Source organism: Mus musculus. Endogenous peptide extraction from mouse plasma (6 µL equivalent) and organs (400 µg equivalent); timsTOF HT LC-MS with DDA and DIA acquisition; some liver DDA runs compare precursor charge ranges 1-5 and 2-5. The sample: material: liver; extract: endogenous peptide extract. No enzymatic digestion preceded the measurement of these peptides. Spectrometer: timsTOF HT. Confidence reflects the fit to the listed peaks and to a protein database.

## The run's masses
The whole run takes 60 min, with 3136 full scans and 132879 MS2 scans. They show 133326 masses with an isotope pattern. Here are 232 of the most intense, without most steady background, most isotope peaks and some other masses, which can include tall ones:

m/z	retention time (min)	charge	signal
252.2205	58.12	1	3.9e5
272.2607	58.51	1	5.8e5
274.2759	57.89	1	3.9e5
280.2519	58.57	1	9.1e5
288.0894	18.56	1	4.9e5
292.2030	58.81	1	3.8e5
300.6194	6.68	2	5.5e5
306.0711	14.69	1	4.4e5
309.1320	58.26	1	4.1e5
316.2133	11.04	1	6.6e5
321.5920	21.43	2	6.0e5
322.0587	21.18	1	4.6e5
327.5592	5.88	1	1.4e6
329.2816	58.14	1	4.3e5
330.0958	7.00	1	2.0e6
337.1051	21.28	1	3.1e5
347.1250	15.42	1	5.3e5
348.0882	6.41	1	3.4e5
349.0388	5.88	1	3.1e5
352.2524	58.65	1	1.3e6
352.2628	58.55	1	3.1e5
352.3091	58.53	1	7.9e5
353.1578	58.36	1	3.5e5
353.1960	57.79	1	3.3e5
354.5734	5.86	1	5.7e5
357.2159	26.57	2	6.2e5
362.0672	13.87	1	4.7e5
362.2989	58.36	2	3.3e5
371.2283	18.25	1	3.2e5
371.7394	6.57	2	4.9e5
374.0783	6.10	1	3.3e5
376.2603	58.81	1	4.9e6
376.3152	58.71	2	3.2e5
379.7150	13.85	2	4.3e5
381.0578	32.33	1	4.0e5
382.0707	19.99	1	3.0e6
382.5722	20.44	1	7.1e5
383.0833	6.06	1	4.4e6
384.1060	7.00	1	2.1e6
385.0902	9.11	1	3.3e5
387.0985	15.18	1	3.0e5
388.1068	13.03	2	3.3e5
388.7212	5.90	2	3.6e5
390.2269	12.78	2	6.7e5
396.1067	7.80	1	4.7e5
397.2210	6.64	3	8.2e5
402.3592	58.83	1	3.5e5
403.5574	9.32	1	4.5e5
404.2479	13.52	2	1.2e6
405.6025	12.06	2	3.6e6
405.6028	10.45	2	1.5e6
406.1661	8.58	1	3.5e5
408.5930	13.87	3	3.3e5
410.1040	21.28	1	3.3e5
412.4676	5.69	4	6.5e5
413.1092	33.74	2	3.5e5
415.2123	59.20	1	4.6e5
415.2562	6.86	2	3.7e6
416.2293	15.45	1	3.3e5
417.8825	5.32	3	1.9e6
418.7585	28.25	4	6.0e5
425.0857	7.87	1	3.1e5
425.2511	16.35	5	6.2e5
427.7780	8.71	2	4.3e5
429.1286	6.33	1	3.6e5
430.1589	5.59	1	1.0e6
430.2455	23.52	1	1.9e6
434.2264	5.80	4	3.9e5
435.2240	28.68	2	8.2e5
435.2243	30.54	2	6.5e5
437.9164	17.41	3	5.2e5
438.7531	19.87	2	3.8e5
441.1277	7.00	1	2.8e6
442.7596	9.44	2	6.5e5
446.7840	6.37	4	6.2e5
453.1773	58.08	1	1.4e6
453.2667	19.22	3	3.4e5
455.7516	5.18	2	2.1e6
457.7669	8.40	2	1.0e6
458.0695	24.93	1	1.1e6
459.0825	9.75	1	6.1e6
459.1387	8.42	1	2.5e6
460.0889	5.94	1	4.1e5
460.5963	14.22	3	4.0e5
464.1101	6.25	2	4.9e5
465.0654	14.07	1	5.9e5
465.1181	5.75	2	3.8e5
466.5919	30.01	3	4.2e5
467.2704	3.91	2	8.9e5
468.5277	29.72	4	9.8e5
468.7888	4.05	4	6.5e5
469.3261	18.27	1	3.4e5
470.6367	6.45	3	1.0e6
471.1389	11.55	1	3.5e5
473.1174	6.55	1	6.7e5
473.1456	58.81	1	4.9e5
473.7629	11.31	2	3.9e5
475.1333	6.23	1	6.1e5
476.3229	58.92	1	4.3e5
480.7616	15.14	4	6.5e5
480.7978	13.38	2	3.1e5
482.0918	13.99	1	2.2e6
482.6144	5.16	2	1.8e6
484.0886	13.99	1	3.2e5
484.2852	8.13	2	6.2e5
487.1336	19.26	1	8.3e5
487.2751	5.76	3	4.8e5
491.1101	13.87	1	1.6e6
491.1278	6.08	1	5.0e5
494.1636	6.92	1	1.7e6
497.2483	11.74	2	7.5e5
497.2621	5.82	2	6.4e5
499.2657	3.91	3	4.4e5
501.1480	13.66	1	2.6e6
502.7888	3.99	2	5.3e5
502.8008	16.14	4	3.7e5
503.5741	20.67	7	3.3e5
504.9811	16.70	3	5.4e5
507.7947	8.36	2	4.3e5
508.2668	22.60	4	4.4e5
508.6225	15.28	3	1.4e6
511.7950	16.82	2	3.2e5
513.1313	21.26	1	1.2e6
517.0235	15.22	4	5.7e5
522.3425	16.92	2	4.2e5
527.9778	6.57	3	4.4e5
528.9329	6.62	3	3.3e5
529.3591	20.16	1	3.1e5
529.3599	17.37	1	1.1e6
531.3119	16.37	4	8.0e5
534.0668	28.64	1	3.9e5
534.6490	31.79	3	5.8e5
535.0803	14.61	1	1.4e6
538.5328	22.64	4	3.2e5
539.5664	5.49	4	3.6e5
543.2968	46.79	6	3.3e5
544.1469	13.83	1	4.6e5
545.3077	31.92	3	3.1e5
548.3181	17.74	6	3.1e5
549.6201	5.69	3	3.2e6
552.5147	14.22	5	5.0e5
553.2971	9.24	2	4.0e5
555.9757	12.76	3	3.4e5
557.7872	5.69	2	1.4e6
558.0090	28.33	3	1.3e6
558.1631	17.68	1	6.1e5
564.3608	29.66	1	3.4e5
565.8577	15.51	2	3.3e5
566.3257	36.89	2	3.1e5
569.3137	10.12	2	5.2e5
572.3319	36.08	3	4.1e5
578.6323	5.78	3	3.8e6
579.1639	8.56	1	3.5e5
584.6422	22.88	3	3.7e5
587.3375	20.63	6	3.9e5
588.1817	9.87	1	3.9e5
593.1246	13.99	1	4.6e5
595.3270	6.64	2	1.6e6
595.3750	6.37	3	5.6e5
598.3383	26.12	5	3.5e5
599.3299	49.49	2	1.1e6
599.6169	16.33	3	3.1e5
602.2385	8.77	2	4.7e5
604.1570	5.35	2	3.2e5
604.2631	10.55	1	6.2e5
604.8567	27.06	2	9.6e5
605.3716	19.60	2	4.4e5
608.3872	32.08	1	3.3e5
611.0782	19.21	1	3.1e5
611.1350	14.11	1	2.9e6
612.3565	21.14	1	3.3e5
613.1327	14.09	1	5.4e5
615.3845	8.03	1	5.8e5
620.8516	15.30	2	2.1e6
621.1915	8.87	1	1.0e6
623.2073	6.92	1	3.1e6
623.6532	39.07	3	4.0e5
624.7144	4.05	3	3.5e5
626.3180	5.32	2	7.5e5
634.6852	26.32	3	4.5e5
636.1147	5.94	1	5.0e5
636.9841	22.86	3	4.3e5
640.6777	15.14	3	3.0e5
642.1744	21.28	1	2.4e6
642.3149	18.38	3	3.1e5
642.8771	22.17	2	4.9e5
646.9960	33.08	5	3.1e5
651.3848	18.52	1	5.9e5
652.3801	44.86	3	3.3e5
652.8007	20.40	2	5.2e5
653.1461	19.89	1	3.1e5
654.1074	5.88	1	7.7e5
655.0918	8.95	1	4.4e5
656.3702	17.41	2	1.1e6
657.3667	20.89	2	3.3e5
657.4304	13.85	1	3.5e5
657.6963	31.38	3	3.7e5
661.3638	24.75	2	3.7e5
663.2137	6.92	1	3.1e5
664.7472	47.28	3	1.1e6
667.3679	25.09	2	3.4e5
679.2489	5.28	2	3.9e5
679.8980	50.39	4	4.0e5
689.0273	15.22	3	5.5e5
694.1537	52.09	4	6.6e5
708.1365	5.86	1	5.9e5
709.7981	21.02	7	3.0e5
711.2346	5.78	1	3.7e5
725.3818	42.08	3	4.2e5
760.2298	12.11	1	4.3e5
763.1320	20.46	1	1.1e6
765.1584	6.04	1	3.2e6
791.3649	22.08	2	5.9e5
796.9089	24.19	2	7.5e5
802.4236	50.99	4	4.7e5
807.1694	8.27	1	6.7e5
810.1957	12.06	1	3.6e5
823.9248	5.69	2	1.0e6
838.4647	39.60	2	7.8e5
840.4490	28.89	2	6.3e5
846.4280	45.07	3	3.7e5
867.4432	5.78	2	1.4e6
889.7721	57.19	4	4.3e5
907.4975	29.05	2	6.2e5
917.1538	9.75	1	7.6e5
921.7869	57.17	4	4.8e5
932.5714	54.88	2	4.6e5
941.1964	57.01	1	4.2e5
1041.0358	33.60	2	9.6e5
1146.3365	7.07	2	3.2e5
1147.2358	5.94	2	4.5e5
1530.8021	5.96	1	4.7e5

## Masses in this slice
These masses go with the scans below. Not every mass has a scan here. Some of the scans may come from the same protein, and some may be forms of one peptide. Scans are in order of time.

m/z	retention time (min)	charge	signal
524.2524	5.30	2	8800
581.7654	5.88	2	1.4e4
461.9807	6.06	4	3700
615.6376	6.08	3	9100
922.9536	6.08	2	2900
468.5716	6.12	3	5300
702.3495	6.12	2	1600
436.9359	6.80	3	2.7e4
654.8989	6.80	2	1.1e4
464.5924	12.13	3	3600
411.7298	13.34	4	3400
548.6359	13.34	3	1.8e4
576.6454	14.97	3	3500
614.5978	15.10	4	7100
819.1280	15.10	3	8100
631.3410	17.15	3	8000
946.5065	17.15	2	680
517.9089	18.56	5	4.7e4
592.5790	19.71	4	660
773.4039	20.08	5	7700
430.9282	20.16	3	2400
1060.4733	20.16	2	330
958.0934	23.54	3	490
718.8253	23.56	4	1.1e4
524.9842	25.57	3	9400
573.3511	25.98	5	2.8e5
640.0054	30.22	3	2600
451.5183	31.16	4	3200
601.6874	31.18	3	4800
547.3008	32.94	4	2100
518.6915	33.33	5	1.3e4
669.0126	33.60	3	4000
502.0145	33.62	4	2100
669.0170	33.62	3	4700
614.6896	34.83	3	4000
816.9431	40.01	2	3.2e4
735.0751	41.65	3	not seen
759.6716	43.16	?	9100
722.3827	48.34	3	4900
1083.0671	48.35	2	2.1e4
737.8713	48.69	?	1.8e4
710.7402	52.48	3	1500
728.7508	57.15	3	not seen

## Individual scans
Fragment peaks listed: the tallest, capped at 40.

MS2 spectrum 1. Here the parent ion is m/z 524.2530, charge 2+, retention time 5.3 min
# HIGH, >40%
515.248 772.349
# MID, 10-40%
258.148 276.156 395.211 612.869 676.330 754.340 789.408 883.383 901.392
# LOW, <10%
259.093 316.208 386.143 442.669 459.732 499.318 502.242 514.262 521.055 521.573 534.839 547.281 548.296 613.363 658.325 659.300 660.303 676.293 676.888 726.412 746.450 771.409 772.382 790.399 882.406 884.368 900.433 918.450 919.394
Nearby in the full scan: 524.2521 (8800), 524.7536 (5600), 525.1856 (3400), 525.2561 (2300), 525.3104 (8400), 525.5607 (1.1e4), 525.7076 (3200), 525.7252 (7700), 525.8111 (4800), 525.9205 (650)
Likeliest peptide: EELERDEK
Estimated confidence: 99%
Identified fragments: {"y2 +EK": 276.16, "y4 +RD": 547.28, "y5 +E": 676.33, "y6 +L": 789.41, "y6 2+": 395.21, "y7 +E": 918.45, "y7 2+": 459.73, "b2 +EE": 259.09, "b6": 772.35, "b7 +E": 901.39, "y2-H2O": 258.15, "y5-H2O": 658.33, "y5-NH3": 659.30, "y6-H2O": 771.41, "y6-NH3": 772.38, "y7-H2O": 900.43, "b6-H2O": 754.34, "b7-H2O": 883.38, "b7-NH3": 884.37, "precursor-H2O 2+": 515.25, "internal-LERD": 514.26}

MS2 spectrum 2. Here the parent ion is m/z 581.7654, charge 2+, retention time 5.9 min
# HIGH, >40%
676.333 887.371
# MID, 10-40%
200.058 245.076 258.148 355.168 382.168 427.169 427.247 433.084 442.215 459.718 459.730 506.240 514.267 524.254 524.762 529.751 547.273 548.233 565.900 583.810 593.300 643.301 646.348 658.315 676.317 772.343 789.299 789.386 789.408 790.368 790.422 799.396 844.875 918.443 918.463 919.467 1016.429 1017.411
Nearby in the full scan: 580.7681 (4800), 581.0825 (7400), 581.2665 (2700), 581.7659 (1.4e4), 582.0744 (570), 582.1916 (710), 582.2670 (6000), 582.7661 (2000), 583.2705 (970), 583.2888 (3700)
Against scan 1, the neutral mass is about 115.02 Da heavier. Recurring here: scan 1's y4, y5, y6, y7 and y7 2+. Shifted by that mass: scan 1's b6 to 887.37 (b7 here), b7 to 1016.43 (b8 here).
Likeliest peptide: DEELERDEK
Estimated confidence: 99%
Identified fragments: {"y4": 547.27, "y5 +E": 676.33, "y6 +L": 789.41, "y7 +E": 918.44, "y7 2+": 459.73, "y8 2+ +E": 524.25, "b2 +DE": 245.08, "b6": 772.34, "b7 +D": 887.37, "b8 +E": 1016.43, "y2-H2O": 258.15, "y5-H2O": 658.32}

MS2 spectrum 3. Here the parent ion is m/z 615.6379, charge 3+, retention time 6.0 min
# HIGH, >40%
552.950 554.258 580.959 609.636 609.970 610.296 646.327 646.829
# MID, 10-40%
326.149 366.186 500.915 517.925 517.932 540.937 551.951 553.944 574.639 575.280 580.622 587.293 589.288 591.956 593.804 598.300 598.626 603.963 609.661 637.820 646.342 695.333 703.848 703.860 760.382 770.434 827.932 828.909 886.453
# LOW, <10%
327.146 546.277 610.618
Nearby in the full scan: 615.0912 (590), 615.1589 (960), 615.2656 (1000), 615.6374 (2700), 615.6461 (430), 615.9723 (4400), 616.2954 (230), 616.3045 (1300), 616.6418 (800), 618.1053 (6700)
Likeliest peptide: STHLDPERKMKTNNSS
Estimated confidence: 90%
Identified fragments: {"y11 2+": 646.33, "y13 2+ +LD": 760.38, "y14 2+ +H": 828.91, "b3 +STH": 326.15, "b5 +LD": 554.26, "b10 2+": 598.30, "y12-NH3 2+": 695.33, "b12-H2O 2+": 703.86, "precursor-H2O 3+": 609.64, "internal-PERKMK": 770.43, "precursor-H2O 3+ 13C": 609.97, "y11 2+ 13C": 646.83}

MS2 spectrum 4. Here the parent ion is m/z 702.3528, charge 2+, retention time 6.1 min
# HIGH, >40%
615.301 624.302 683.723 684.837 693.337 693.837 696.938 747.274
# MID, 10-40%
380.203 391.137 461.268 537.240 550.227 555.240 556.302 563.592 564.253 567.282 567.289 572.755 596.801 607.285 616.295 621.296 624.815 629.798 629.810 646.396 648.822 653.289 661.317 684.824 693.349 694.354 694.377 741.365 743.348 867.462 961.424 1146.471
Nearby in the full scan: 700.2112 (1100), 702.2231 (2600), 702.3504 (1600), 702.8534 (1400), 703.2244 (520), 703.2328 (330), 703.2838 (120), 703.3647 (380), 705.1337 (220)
Likeliest peptide: GVNHEKYDNSLK
Estimated confidence: 90%
Identified fragments: {"y4": 461.27, "y7 +KYD": 867.46, "y9 2+ +HE": 567.28, "y10 2+ +N": 624.30, "b5": 537.24, "b10 2+": 572.76, "y10-H2O 2+": 615.30, "precursor-H2O 2+": 693.35, "precursor-NH3 2+": 693.84}

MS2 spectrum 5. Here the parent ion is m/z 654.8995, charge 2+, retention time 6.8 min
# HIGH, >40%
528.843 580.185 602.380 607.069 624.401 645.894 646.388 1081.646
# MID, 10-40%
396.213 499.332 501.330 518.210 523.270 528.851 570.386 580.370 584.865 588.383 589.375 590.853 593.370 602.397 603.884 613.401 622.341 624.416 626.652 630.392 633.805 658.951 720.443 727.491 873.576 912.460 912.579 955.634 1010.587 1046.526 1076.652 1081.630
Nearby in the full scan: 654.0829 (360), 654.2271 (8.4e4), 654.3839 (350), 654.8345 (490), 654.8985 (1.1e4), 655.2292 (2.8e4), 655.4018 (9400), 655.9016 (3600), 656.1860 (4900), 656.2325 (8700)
Likeliest peptide: KVKEKLKTTFS
Estimated confidence: 99%
Identified fragments: {"y9": 1081.63, "y10 2+ +V": 590.85, "b5": 613.40, "b8 +LKT": 955.63, "b9 2+ +T": 528.84, "b10 2+ +F": 602.38, "b10-H2O 2+": 593.37, "precursor-H2O 2+": 645.89, "precursor-NH3 2+": 646.39}

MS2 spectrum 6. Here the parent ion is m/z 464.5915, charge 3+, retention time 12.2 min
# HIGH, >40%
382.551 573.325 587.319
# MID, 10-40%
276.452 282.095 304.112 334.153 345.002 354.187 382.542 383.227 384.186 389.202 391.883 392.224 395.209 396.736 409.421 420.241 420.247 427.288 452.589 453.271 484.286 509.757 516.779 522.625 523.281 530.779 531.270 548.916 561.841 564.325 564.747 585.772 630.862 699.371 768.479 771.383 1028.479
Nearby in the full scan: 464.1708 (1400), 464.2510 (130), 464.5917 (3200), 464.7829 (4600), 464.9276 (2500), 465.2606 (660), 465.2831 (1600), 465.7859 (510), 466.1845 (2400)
Likeliest peptide: HMHKEIRQLLS
Estimated confidence: 30%
Other possibilities: MVVTSREVLSALS, probability 10%
Identified fragments under the best match: {"b8 2+": 530.78, "b9 2+ +L": 587.32}

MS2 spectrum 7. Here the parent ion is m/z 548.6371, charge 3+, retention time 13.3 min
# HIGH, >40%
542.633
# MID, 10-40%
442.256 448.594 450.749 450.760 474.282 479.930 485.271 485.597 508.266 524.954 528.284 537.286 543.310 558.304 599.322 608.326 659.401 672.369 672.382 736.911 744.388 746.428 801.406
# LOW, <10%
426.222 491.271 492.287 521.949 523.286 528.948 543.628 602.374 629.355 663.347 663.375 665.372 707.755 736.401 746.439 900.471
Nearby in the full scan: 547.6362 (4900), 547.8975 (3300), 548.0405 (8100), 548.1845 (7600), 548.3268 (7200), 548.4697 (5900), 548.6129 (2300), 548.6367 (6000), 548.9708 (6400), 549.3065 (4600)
Likeliest peptide: ATQKTVDGPSGKLWR
Estimated confidence: 99%
Identified fragments: {"y3 +LWR": 474.28, "y4 +K": 602.37, "y5 +G": 659.40, "y6 +S": 746.43, "y8 2+ +GP": 450.76, "y9 2+ +D": 508.27, "y11 2+ +TV": 608.33, "y12 2+ +K": 672.37, "y13 2+ +Q": 736.40, "y13 3+": 491.27, "y14 3+ +T": 524.95, "b6": 629.36, "b7 +D": 744.39, "b8 +G": 801.41, "y11-H2O 2+": 599.32, "y12-H2O 2+": 663.38, "precursor-H2O 3+": 542.63}

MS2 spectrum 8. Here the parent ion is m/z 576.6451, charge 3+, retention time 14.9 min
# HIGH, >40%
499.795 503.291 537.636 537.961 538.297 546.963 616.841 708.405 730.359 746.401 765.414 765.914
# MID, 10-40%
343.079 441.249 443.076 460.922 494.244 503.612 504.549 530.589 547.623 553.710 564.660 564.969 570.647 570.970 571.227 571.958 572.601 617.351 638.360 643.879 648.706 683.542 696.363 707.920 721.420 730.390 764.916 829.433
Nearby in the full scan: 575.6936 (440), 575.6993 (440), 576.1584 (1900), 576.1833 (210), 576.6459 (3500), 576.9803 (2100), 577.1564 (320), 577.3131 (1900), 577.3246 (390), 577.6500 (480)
Likeliest peptide: AQKDKEKAVYAKMFA
Estimated confidence: 90%
Identified fragments: {"y6": 730.36, "y7 +V": 829.43, "y13 2+": 764.92, "b9 2+": 499.80, "b11 2+ +YA": 616.84, "b13 2+ +KM": 746.40, "b8-H2O 2+": 441.25, "precursor-H2O 3+": 570.65, "precursor-NH3 3+": 570.97, "internal-YAKM": 494.24, "y13 2+ 13C": 765.41, "y13 2+ 13C2": 765.91}

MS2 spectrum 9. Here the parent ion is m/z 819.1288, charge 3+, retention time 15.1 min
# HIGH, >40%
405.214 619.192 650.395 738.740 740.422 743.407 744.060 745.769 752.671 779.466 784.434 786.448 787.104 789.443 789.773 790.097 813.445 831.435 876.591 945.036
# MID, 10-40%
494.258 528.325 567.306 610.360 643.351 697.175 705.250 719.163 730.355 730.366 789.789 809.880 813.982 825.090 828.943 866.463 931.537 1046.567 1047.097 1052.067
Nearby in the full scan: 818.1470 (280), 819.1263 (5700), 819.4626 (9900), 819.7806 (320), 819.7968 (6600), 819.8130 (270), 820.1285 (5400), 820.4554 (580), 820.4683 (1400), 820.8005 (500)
Likeliest peptide: VKQMIKAQKDKEKAVYAKMFA
Estimated confidence: 90%
Identified fragments: {"y6": 730.36, "y11 2+": 643.35, "y14 2+ +QKD": 828.94, "y19 3+": 743.41, "b9 2+": 528.33, "b14 2+": 813.98, "b16 2+ +VY": 945.04, "precursor-NH3 3+": 813.45}

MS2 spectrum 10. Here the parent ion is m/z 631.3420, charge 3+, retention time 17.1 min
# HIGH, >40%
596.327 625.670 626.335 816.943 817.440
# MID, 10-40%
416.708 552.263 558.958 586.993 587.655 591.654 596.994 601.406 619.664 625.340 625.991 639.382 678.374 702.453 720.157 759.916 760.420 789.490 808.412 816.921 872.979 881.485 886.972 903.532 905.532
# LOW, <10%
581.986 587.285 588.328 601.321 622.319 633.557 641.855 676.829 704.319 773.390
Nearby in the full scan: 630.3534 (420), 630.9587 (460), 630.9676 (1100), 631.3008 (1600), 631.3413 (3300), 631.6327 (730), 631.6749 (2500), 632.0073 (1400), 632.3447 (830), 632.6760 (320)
Likeliest peptide: MKNNQSKSANSTLRLLS
Estimated confidence: 90%
Identified fragments: {"y5": 601.41, "y6 +T": 702.45, "y7 +S": 789.49, "y8 +N": 903.53, "y14 2+": 759.92, "y15 2+ +N": 816.94, "b10 2+": 552.26, "y15-NH3 2+": 808.41, "precursor-H2O 3+": 625.34, "precursor-NH3 3+": 625.67, "y14 2+ 13C": 760.42}

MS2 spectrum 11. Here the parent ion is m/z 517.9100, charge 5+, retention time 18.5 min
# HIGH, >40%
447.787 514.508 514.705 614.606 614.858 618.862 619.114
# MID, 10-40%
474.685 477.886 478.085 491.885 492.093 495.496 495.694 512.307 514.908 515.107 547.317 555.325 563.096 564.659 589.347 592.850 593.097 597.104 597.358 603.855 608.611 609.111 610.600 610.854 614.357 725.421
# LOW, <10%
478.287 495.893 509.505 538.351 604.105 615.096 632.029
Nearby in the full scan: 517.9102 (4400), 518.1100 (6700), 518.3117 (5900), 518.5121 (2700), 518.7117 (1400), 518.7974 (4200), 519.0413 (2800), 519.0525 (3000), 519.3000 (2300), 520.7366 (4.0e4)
Likeliest peptide: ISHGRVYRRLGLGPESRIHLLR
Estimated confidence: 60%
Identified fragments: {"y4": 538.35, "y7 2+ +SRI": 447.79, "y8 2+ +E": 512.31, "y10 2+ +GP": 589.35, "y20 5+": 477.89, "b15 3+": 564.66, "b10-H2O 2+": 610.85, "precursor-NH3 5+": 514.51, "y20 5+ 13C": 478.09, "y20 5+ 13C2": 478.29, "precursor-NH3 5+ 13C": 514.71, "precursor-NH3 5+ 13C2": 514.91, "precursor-NH3 5+ 13C3": 515.11}

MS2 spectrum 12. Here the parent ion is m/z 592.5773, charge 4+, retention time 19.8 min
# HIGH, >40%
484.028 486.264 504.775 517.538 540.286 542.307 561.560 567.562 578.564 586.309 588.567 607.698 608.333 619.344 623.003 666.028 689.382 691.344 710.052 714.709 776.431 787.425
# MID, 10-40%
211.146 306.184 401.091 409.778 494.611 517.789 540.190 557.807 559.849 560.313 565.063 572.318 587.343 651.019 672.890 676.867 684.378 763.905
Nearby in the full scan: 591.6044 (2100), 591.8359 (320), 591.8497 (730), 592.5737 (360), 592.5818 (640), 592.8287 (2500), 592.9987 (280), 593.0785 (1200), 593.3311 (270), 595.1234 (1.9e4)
Likeliest peptide: TTVHAITATQKTVDGPSGKLWR
Estimated confidence: 60%
Identified fragments: {"y10 2+": 557.81, "y11 2+ +T": 608.33, "y19 3+": 689.38, "b13 2+": 676.87}

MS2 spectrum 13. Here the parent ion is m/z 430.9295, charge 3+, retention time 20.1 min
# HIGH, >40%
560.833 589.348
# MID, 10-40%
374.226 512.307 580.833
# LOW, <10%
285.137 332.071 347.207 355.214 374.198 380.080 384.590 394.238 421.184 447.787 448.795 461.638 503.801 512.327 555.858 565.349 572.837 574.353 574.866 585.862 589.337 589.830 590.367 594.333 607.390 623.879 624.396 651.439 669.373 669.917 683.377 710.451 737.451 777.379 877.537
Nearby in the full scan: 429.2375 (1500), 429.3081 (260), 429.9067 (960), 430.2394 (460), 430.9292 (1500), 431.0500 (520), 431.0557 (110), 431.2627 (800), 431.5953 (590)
Likeliest peptide: LGPESRIHLLR
Estimated confidence: 99%
Identified fragments: {"y5": 651.44, "y7 2+ +SR": 447.79, "y8 2+ +E": 512.31, "y9 2+ +P": 560.83, "y9 3+": 374.23, "y10 2+ +G": 589.35, "y7-NH3": 877.54, "y8-NH3 2+": 503.80, "y10-NH3 2+": 580.83}

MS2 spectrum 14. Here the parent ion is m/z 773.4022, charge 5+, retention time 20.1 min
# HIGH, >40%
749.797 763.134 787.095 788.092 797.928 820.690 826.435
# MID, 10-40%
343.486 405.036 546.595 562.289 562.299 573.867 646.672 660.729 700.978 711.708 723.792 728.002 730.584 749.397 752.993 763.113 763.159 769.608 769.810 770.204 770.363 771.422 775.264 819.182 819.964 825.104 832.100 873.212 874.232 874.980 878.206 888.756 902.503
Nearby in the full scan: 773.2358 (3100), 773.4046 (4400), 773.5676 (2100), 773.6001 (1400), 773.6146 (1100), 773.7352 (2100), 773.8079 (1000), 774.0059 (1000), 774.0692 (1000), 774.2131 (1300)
Likeliest peptide: none found

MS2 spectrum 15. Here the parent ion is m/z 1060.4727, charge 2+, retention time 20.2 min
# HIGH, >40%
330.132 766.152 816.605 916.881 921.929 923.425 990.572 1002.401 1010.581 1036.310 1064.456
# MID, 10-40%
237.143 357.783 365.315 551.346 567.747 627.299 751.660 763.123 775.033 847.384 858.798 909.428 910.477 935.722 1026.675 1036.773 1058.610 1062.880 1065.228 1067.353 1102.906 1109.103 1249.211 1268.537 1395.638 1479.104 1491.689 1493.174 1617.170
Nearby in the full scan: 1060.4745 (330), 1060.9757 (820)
Likeliest peptide: unidentified

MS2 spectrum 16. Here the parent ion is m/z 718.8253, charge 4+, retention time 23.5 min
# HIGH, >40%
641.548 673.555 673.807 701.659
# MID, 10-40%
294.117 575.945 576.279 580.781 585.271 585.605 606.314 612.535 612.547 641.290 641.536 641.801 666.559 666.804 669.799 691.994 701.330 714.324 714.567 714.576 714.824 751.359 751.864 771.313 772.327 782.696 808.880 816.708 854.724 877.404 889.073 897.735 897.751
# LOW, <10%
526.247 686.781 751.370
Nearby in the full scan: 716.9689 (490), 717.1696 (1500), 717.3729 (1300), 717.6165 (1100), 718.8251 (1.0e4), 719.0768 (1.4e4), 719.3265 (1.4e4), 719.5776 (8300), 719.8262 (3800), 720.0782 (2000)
Likeliest peptide: RNLRYNTASYFDDHPNHPFTDEY
Estimated confidence: 90%
Identified fragments: {"y6": 771.31, "b12 2+": 751.36, "b13 2+ +D": 808.88, "b14 2+ +H": 877.40, "b14 3+": 585.27, "b17 3+ +PNH": 701.33, "b19 3+ +PF": 782.70, "b21 3+ +TD": 854.72, "b22 3+ +E": 897.74, "precursor-H2O 4+": 714.32, "precursor-NH3 4+": 714.57, "precursor-H2O 4+ 13C": 714.58, "precursor-H2O 4+ 13C2": 714.82, "b12 2+ 13C": 751.86}

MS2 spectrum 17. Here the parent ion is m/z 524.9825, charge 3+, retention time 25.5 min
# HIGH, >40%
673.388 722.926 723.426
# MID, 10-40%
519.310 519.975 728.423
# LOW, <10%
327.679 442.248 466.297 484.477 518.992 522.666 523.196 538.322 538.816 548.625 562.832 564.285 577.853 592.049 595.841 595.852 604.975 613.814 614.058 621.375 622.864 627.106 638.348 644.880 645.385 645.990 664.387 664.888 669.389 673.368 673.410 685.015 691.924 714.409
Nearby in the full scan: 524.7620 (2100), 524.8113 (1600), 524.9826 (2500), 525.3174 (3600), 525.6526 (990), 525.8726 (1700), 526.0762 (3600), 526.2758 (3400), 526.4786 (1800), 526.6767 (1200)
Likeliest peptide: KVGVNGFGRIGRLVT
Estimated confidence: 90%
Identified fragments: {"y10 2+": 538.32, "y12 2+ +VN": 644.88, "y13 2+ +G": 673.39, "y14 2+ +V": 722.93, "b12 2+": 621.38, "y13-H2O 2+": 664.39, "y13-NH3 2+": 664.89, "y14-NH3 2+": 714.41, "b13-NH3 2+": 669.39, "precursor-NH3 3+": 519.31, "y12 2+ 13C": 645.39, "y14 2+ 13C": 723.43}

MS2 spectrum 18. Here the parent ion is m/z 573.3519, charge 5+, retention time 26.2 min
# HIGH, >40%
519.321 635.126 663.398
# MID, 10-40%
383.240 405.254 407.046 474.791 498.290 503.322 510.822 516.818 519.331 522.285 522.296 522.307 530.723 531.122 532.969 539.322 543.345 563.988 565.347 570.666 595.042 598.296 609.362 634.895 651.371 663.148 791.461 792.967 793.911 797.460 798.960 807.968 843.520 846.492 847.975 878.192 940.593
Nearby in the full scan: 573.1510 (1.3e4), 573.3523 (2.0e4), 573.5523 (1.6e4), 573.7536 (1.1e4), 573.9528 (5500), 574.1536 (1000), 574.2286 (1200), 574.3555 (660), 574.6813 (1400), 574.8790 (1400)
Likeliest peptide: not identified

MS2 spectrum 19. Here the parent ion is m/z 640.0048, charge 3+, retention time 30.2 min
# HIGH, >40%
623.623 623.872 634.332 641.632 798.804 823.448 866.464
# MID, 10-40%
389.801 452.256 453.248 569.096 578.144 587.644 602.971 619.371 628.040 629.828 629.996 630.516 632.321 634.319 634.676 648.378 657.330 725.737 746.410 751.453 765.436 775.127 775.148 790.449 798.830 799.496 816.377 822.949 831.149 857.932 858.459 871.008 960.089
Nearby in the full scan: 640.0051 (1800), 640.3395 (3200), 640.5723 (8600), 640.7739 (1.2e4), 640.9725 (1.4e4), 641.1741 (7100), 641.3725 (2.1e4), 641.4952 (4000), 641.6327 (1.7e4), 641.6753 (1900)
Likeliest peptide: WSDNWRGIIESKRASL
Estimated confidence: 90%
Identified fragments: {"y7": 790.45, "y13 2+": 765.44, "y14 2+ +D": 822.95, "y15 2+ +S": 866.46, "y15-NH3 2+": 857.93, "precursor-NH3 3+": 634.33, "y14 2+ 13C": 823.45}

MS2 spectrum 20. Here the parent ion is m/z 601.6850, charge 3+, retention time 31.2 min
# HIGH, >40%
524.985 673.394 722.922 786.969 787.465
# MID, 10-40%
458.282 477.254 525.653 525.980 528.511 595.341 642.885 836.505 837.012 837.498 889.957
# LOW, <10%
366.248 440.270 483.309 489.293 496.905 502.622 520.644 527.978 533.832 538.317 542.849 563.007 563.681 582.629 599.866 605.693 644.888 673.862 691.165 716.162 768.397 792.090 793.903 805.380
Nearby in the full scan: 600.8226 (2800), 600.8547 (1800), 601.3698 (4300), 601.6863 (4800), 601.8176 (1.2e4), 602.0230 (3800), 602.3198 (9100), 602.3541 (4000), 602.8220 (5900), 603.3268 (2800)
Against scan 17, the neutral mass is about 230.11 Da heavier. Recurring here: that scan's y10 2+, y12 2+, y13 2+ and y14 2+.
Likeliest peptide: MVKVGVNGFGRIGRLVT
Estimated confidence: 90%
Identified fragments: {"y10 2+": 538.32, "y11 2+ +N": 595.34, "y12 2+ +V": 644.89, "y13 2+ +G": 673.39, "y14 2+ +V": 722.92, "y15 2+ +K": 786.97, "y15 3+": 524.99, "y16 2+ +V": 836.51, "b4": 458.28, "b4-H2O": 440.27, "b8-NH3": 768.40, "y15 2+ 13C": 787.47, "y16 2+ 13C": 837.01}

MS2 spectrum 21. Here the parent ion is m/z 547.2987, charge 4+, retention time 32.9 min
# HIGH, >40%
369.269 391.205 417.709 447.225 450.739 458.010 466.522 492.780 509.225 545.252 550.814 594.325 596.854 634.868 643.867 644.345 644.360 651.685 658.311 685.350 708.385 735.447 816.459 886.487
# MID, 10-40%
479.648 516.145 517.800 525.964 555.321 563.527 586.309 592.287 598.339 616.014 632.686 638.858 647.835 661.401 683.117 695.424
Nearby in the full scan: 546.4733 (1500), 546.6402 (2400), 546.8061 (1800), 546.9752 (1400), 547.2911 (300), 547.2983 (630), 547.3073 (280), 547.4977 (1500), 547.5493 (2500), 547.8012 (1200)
Likeliest peptide: SKEAEILEVLRHPKDWVH
Estimated confidence: 90%
Identified fragments: {"y6 2+": 391.21, "y9 2+ +LRH": 594.33, "y10 2+ +V": 643.87, "y11 2+ +E": 708.39, "b8 2+": 450.74, "b11 2+ +VLR": 634.87}

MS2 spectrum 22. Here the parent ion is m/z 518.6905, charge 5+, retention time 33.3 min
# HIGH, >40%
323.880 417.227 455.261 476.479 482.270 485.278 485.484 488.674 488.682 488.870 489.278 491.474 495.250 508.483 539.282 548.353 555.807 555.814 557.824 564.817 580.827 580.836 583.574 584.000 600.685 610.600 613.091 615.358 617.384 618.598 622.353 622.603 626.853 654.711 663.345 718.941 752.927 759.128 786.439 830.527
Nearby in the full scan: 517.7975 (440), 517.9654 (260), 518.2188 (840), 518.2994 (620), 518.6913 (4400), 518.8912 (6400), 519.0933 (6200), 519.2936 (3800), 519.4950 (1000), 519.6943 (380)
Likeliest peptide: no reliable match

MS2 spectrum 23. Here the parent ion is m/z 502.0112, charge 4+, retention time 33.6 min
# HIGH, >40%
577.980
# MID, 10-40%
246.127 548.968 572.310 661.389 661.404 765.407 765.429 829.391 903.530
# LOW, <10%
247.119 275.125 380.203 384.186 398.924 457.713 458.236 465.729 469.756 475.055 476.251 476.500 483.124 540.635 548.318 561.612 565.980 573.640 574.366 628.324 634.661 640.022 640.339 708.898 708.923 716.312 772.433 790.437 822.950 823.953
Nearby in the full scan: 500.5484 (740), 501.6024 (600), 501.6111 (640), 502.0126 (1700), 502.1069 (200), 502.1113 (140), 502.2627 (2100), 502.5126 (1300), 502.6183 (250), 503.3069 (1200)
Against scan 19, the neutral mass is about 87.02 Da heavier. The peaks in common include that scan's y7, y13 2+ and y14 2+.
Likeliest peptide: SWSDNWRGIIESKRASL
Estimated confidence: 90%
Identified fragments: {"y5": 574.37, "y6 +S": 661.40, "y7 +E": 790.44, "y8 +I": 903.53, "y13 2+": 765.43, "y14 2+ +D": 822.95, "y14 3+": 548.97, "y15 3+ +S": 577.98, "y7-H2O": 772.43, "a2": 246.13}

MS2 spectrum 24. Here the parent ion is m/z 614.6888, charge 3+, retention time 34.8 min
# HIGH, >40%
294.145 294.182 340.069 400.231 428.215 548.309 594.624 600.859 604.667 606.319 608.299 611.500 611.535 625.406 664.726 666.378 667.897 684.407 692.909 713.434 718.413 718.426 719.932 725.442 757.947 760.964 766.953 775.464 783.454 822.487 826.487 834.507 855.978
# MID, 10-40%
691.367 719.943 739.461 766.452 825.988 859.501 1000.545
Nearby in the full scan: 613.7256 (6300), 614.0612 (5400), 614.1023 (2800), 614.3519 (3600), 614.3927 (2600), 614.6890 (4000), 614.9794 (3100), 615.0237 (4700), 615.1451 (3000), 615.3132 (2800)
Likeliest peptide: AENGKLVINGKPITIFQ
Estimated confidence: 60%
Identified fragments: {"y2 +FQ": 294.15, "y6": 718.41, "b13 2+": 667.90, "y9-NH3": 1000.55, "b15-NH3 2+": 766.45}

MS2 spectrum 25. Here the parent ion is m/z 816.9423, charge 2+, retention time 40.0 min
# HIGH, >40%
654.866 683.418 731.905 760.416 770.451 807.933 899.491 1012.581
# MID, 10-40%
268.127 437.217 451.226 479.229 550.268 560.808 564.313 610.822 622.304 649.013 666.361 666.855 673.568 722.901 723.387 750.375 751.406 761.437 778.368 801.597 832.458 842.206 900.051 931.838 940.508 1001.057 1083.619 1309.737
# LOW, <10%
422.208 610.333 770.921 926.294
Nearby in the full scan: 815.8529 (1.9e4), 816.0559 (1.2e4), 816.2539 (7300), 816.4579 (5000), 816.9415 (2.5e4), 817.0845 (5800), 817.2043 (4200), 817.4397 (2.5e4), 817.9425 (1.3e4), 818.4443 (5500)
Likeliest peptide: (ac)-AGPGPGAALESPRQLLG
Estimated confidence: 99%
Identified fragments: {"y6": 683.42, "y7 +S": 770.45, "y8 +E": 899.49, "y9 +L": 1012.58, "y10 +A": 1083.62, "y13 2+ +PGA": 654.87, "y15 2+ +PG": 731.91, "y16 2+ +G": 760.42, "b3 +(ac)-AGP": 268.13, "b5 +GP": 422.21, "b6 +G": 479.23, "b7 +A": 550.27, "y15-H2O 2+": 722.90, "y15-NH3 2+": 723.39, "y16-H2O 2+": 751.41, "b16-NH3 2+": 770.92, "precursor-H2O 2+": 807.93}

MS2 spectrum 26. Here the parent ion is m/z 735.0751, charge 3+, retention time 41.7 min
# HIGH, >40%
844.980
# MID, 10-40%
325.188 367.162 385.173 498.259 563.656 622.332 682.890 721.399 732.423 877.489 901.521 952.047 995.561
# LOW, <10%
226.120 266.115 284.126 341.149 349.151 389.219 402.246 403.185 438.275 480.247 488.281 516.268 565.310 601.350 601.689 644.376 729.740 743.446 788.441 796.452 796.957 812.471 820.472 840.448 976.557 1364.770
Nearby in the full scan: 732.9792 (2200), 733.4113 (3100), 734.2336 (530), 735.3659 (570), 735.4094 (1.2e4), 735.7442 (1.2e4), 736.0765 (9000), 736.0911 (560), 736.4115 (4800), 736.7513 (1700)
Likeliest peptide: no reliable match

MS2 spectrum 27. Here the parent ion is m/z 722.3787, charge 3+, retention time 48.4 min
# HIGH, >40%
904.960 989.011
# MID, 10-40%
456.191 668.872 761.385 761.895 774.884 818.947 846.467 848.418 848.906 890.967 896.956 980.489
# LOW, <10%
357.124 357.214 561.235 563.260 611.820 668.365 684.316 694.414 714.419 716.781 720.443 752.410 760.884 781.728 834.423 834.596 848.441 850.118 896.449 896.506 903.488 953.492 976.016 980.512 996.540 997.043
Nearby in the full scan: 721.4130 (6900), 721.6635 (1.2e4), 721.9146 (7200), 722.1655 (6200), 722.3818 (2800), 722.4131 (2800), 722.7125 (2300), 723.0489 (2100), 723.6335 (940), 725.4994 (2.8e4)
Likeliest peptide: (ac)-MNSVSPRVVLNDGHFIPALG
Estimated confidence: 90%
Identified fragments: {"y4": 357.21, "y16 2+": 846.47, "y19 2+ +NSV": 996.54, "b5": 561.24, "b14 2+": 774.88, "b15 2+ +F": 848.42, "b16 2+ +I": 904.96, "b17 2+ +P": 953.49, "b18 2+ +A": 989.01, "b3-H2O": 357.12, "b4-H2O": 456.19, "b11-NH3 2+": 611.82, "b16-NH3 2+": 896.45, "b18-NH3 2+": 980.49, "y19 2+ 13C": 997.04}

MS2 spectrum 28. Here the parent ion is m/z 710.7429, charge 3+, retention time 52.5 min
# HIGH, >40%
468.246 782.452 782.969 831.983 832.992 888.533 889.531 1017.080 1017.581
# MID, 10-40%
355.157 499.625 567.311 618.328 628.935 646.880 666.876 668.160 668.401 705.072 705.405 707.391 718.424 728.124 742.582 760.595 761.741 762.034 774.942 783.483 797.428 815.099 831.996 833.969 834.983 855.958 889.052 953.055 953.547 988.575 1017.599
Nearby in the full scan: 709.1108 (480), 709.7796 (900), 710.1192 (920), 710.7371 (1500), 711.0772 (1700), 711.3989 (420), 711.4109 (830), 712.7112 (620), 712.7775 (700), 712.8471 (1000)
Likeliest peptide: PGAELVQTPLQLYRYLLR
Estimated confidence: 90%
Identified fragments: {"y11 2+": 718.42, "y12 2+ +Q": 782.45, "y13 2+ +V": 831.98, "y14 2+ +L": 888.53, "y15 2+ +E": 953.06, "y16 2+ +A": 988.58, "y17 2+ +G": 1017.08, "b4": 355.16, "b5 +L": 468.25, "b6 +V": 567.31, "b14-H2O 2+": 774.94, "precursor-NH3 3+": 705.07, "precursor-NH3 3+ 13C": 705.41, "y17 2+ 13C": 1017.58}

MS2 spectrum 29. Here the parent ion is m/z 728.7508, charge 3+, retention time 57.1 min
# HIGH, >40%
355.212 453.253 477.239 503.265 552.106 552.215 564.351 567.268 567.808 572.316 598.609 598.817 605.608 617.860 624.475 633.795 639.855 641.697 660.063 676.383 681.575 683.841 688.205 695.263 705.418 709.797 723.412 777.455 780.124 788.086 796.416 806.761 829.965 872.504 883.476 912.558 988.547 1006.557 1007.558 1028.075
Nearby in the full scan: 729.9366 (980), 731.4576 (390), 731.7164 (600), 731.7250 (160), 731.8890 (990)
Likeliest peptide: PLPGAELVQTPLQLYRYLL
Estimated confidence: 60%
Identified fragments: {"y4": 564.35, "b8": 777.46, "b10 +QT": 1006.56, "b10-H2O": 988.55, "b10 13C": 1007.56}

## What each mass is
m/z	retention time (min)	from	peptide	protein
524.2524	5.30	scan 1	EELERDEK	Pdhb
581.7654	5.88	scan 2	DEELERDEK	Pdhb
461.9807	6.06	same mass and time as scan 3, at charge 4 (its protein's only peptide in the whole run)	STHLDPERKMKTNNSS	Cox20 (rests on one peptide)
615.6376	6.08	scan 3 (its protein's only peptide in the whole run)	STHLDPERKMKTNNSS	Cox20 (rests on one peptide)
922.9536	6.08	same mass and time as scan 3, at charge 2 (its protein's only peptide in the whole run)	STHLDPERKMKTNNSS	Cox20 (rests on one peptide)
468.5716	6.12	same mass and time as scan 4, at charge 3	GVNHEKYDNSLK	Gapdh
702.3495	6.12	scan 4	GVNHEKYDNSLK	Gapdh
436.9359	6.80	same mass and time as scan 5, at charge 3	KVKEKLKTTFS	Apoc1
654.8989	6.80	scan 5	KVKEKLKTTFS	Apoc1
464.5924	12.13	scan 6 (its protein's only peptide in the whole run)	HMHKEIRQLLS (only a guess)	Sec24c, if the peptide is right (rests on one peptide)
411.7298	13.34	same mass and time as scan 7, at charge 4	ATQKTVDGPSGKLWR	Gapdh
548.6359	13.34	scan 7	ATQKTVDGPSGKLWR	Gapdh
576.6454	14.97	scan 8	AQKDKEKAVYAKMFA	Ppid
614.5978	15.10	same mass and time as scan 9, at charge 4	VKQMIKAQKDKEKAVYAKMFA	Ppid
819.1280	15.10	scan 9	VKQMIKAQKDKEKAVYAKMFA	Ppid
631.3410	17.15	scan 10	MKNNQSKSANSTLRLLS	Pds5a
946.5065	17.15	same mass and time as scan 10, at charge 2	MKNNQSKSANSTLRLLS	Pds5a
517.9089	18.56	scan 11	ISHGRVYRRLGLGPESRIHLLR (uncertain)	Mrpl17, if the peptide is right
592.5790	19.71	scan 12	TTVHAITATQKTVDGPSGKLWR (uncertain)	Gapdh, if the peptide is right
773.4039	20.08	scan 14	not assigned	-
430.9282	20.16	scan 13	LGPESRIHLLR	Mrpl17
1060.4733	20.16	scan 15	not assigned	-
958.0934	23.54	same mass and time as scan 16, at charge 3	RNLRYNTASYFDDHPNHPFTDEY	Akr1c14
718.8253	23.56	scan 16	RNLRYNTASYFDDHPNHPFTDEY	Akr1c14
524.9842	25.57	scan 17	KVGVNGFGRIGRLVT	Gapdh
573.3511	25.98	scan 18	not assigned	-
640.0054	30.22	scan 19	WSDNWRGIIESKRASL	Nt5c
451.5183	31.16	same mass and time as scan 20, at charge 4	MVKVGVNGFGRIGRLVT	Gapdh
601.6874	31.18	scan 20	MVKVGVNGFGRIGRLVT	Gapdh
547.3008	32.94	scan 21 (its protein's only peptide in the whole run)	SKEAEILEVLRHPKDWVH	Cpox (rests on one peptide)
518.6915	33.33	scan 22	not assigned	-
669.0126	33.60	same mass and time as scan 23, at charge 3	SWSDNWRGIIESKRASL	Nt5c
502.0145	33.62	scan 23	SWSDNWRGIIESKRASL	Nt5c
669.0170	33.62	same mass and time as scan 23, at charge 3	SWSDNWRGIIESKRASL	Nt5c
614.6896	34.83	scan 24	AENGKLVINGKPITIFQ (uncertain)	Gapdh, if the peptide is right
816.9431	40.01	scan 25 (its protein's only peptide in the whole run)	(ac)-AGPGPGAALESPRQLLG	Hectd3 (rests on one peptide)
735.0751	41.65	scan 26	not assigned	-
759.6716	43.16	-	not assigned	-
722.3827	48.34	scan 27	(ac)-MNSVSPRVVLNDGHFIPALG	Akr1c14
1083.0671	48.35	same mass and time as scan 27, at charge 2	(ac)-MNSVSPRVVLNDGHFIPALG	Akr1c14
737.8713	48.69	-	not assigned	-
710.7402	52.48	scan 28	PGAELVQTPLQLYRYLLR	Lyrm9
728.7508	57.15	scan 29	PLPGAELVQTPLQLYRYLL (uncertain)	Lyrm9, if the peptide is right

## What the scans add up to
- Scans 1 and 2: 2 peptides of Pyruvate dehydrogenase E1 component subunit beta, mitochondrial (Pdhb, Q9D051). These scans cover residues 44-52 of its 359 residues.
- Scans 4, 7, 17 and 20: 4 peptides of Glyceraldehyde-3-phosphate dehydrogenase (Gapdh, P16858). These scans cover residues 1-17, 132-143 and 181-195 of its 333 residues. Scans 12 and 24 may belong here too.
- Scans 8 and 9: 2 peptides of Peptidyl-prolyl cis-trans isomerase D (Ppid, Q9CR16). These scans cover residues 350-370 of its 370 residues.
- Scans 16 and 27: 2 peptides of 3-alpha-hydroxysteroid dehydrogenase type 1 (Akr1c14, Q91WT7). These scans cover residues 1-20 and 301-323 of its 323 residues.
- Scans 19 and 23: 2 peptides of 5'(3')-deoxyribonucleotidase, cytosolic type (Nt5c, Q9JM14). These scans cover residues 184-200 of its 200 residues.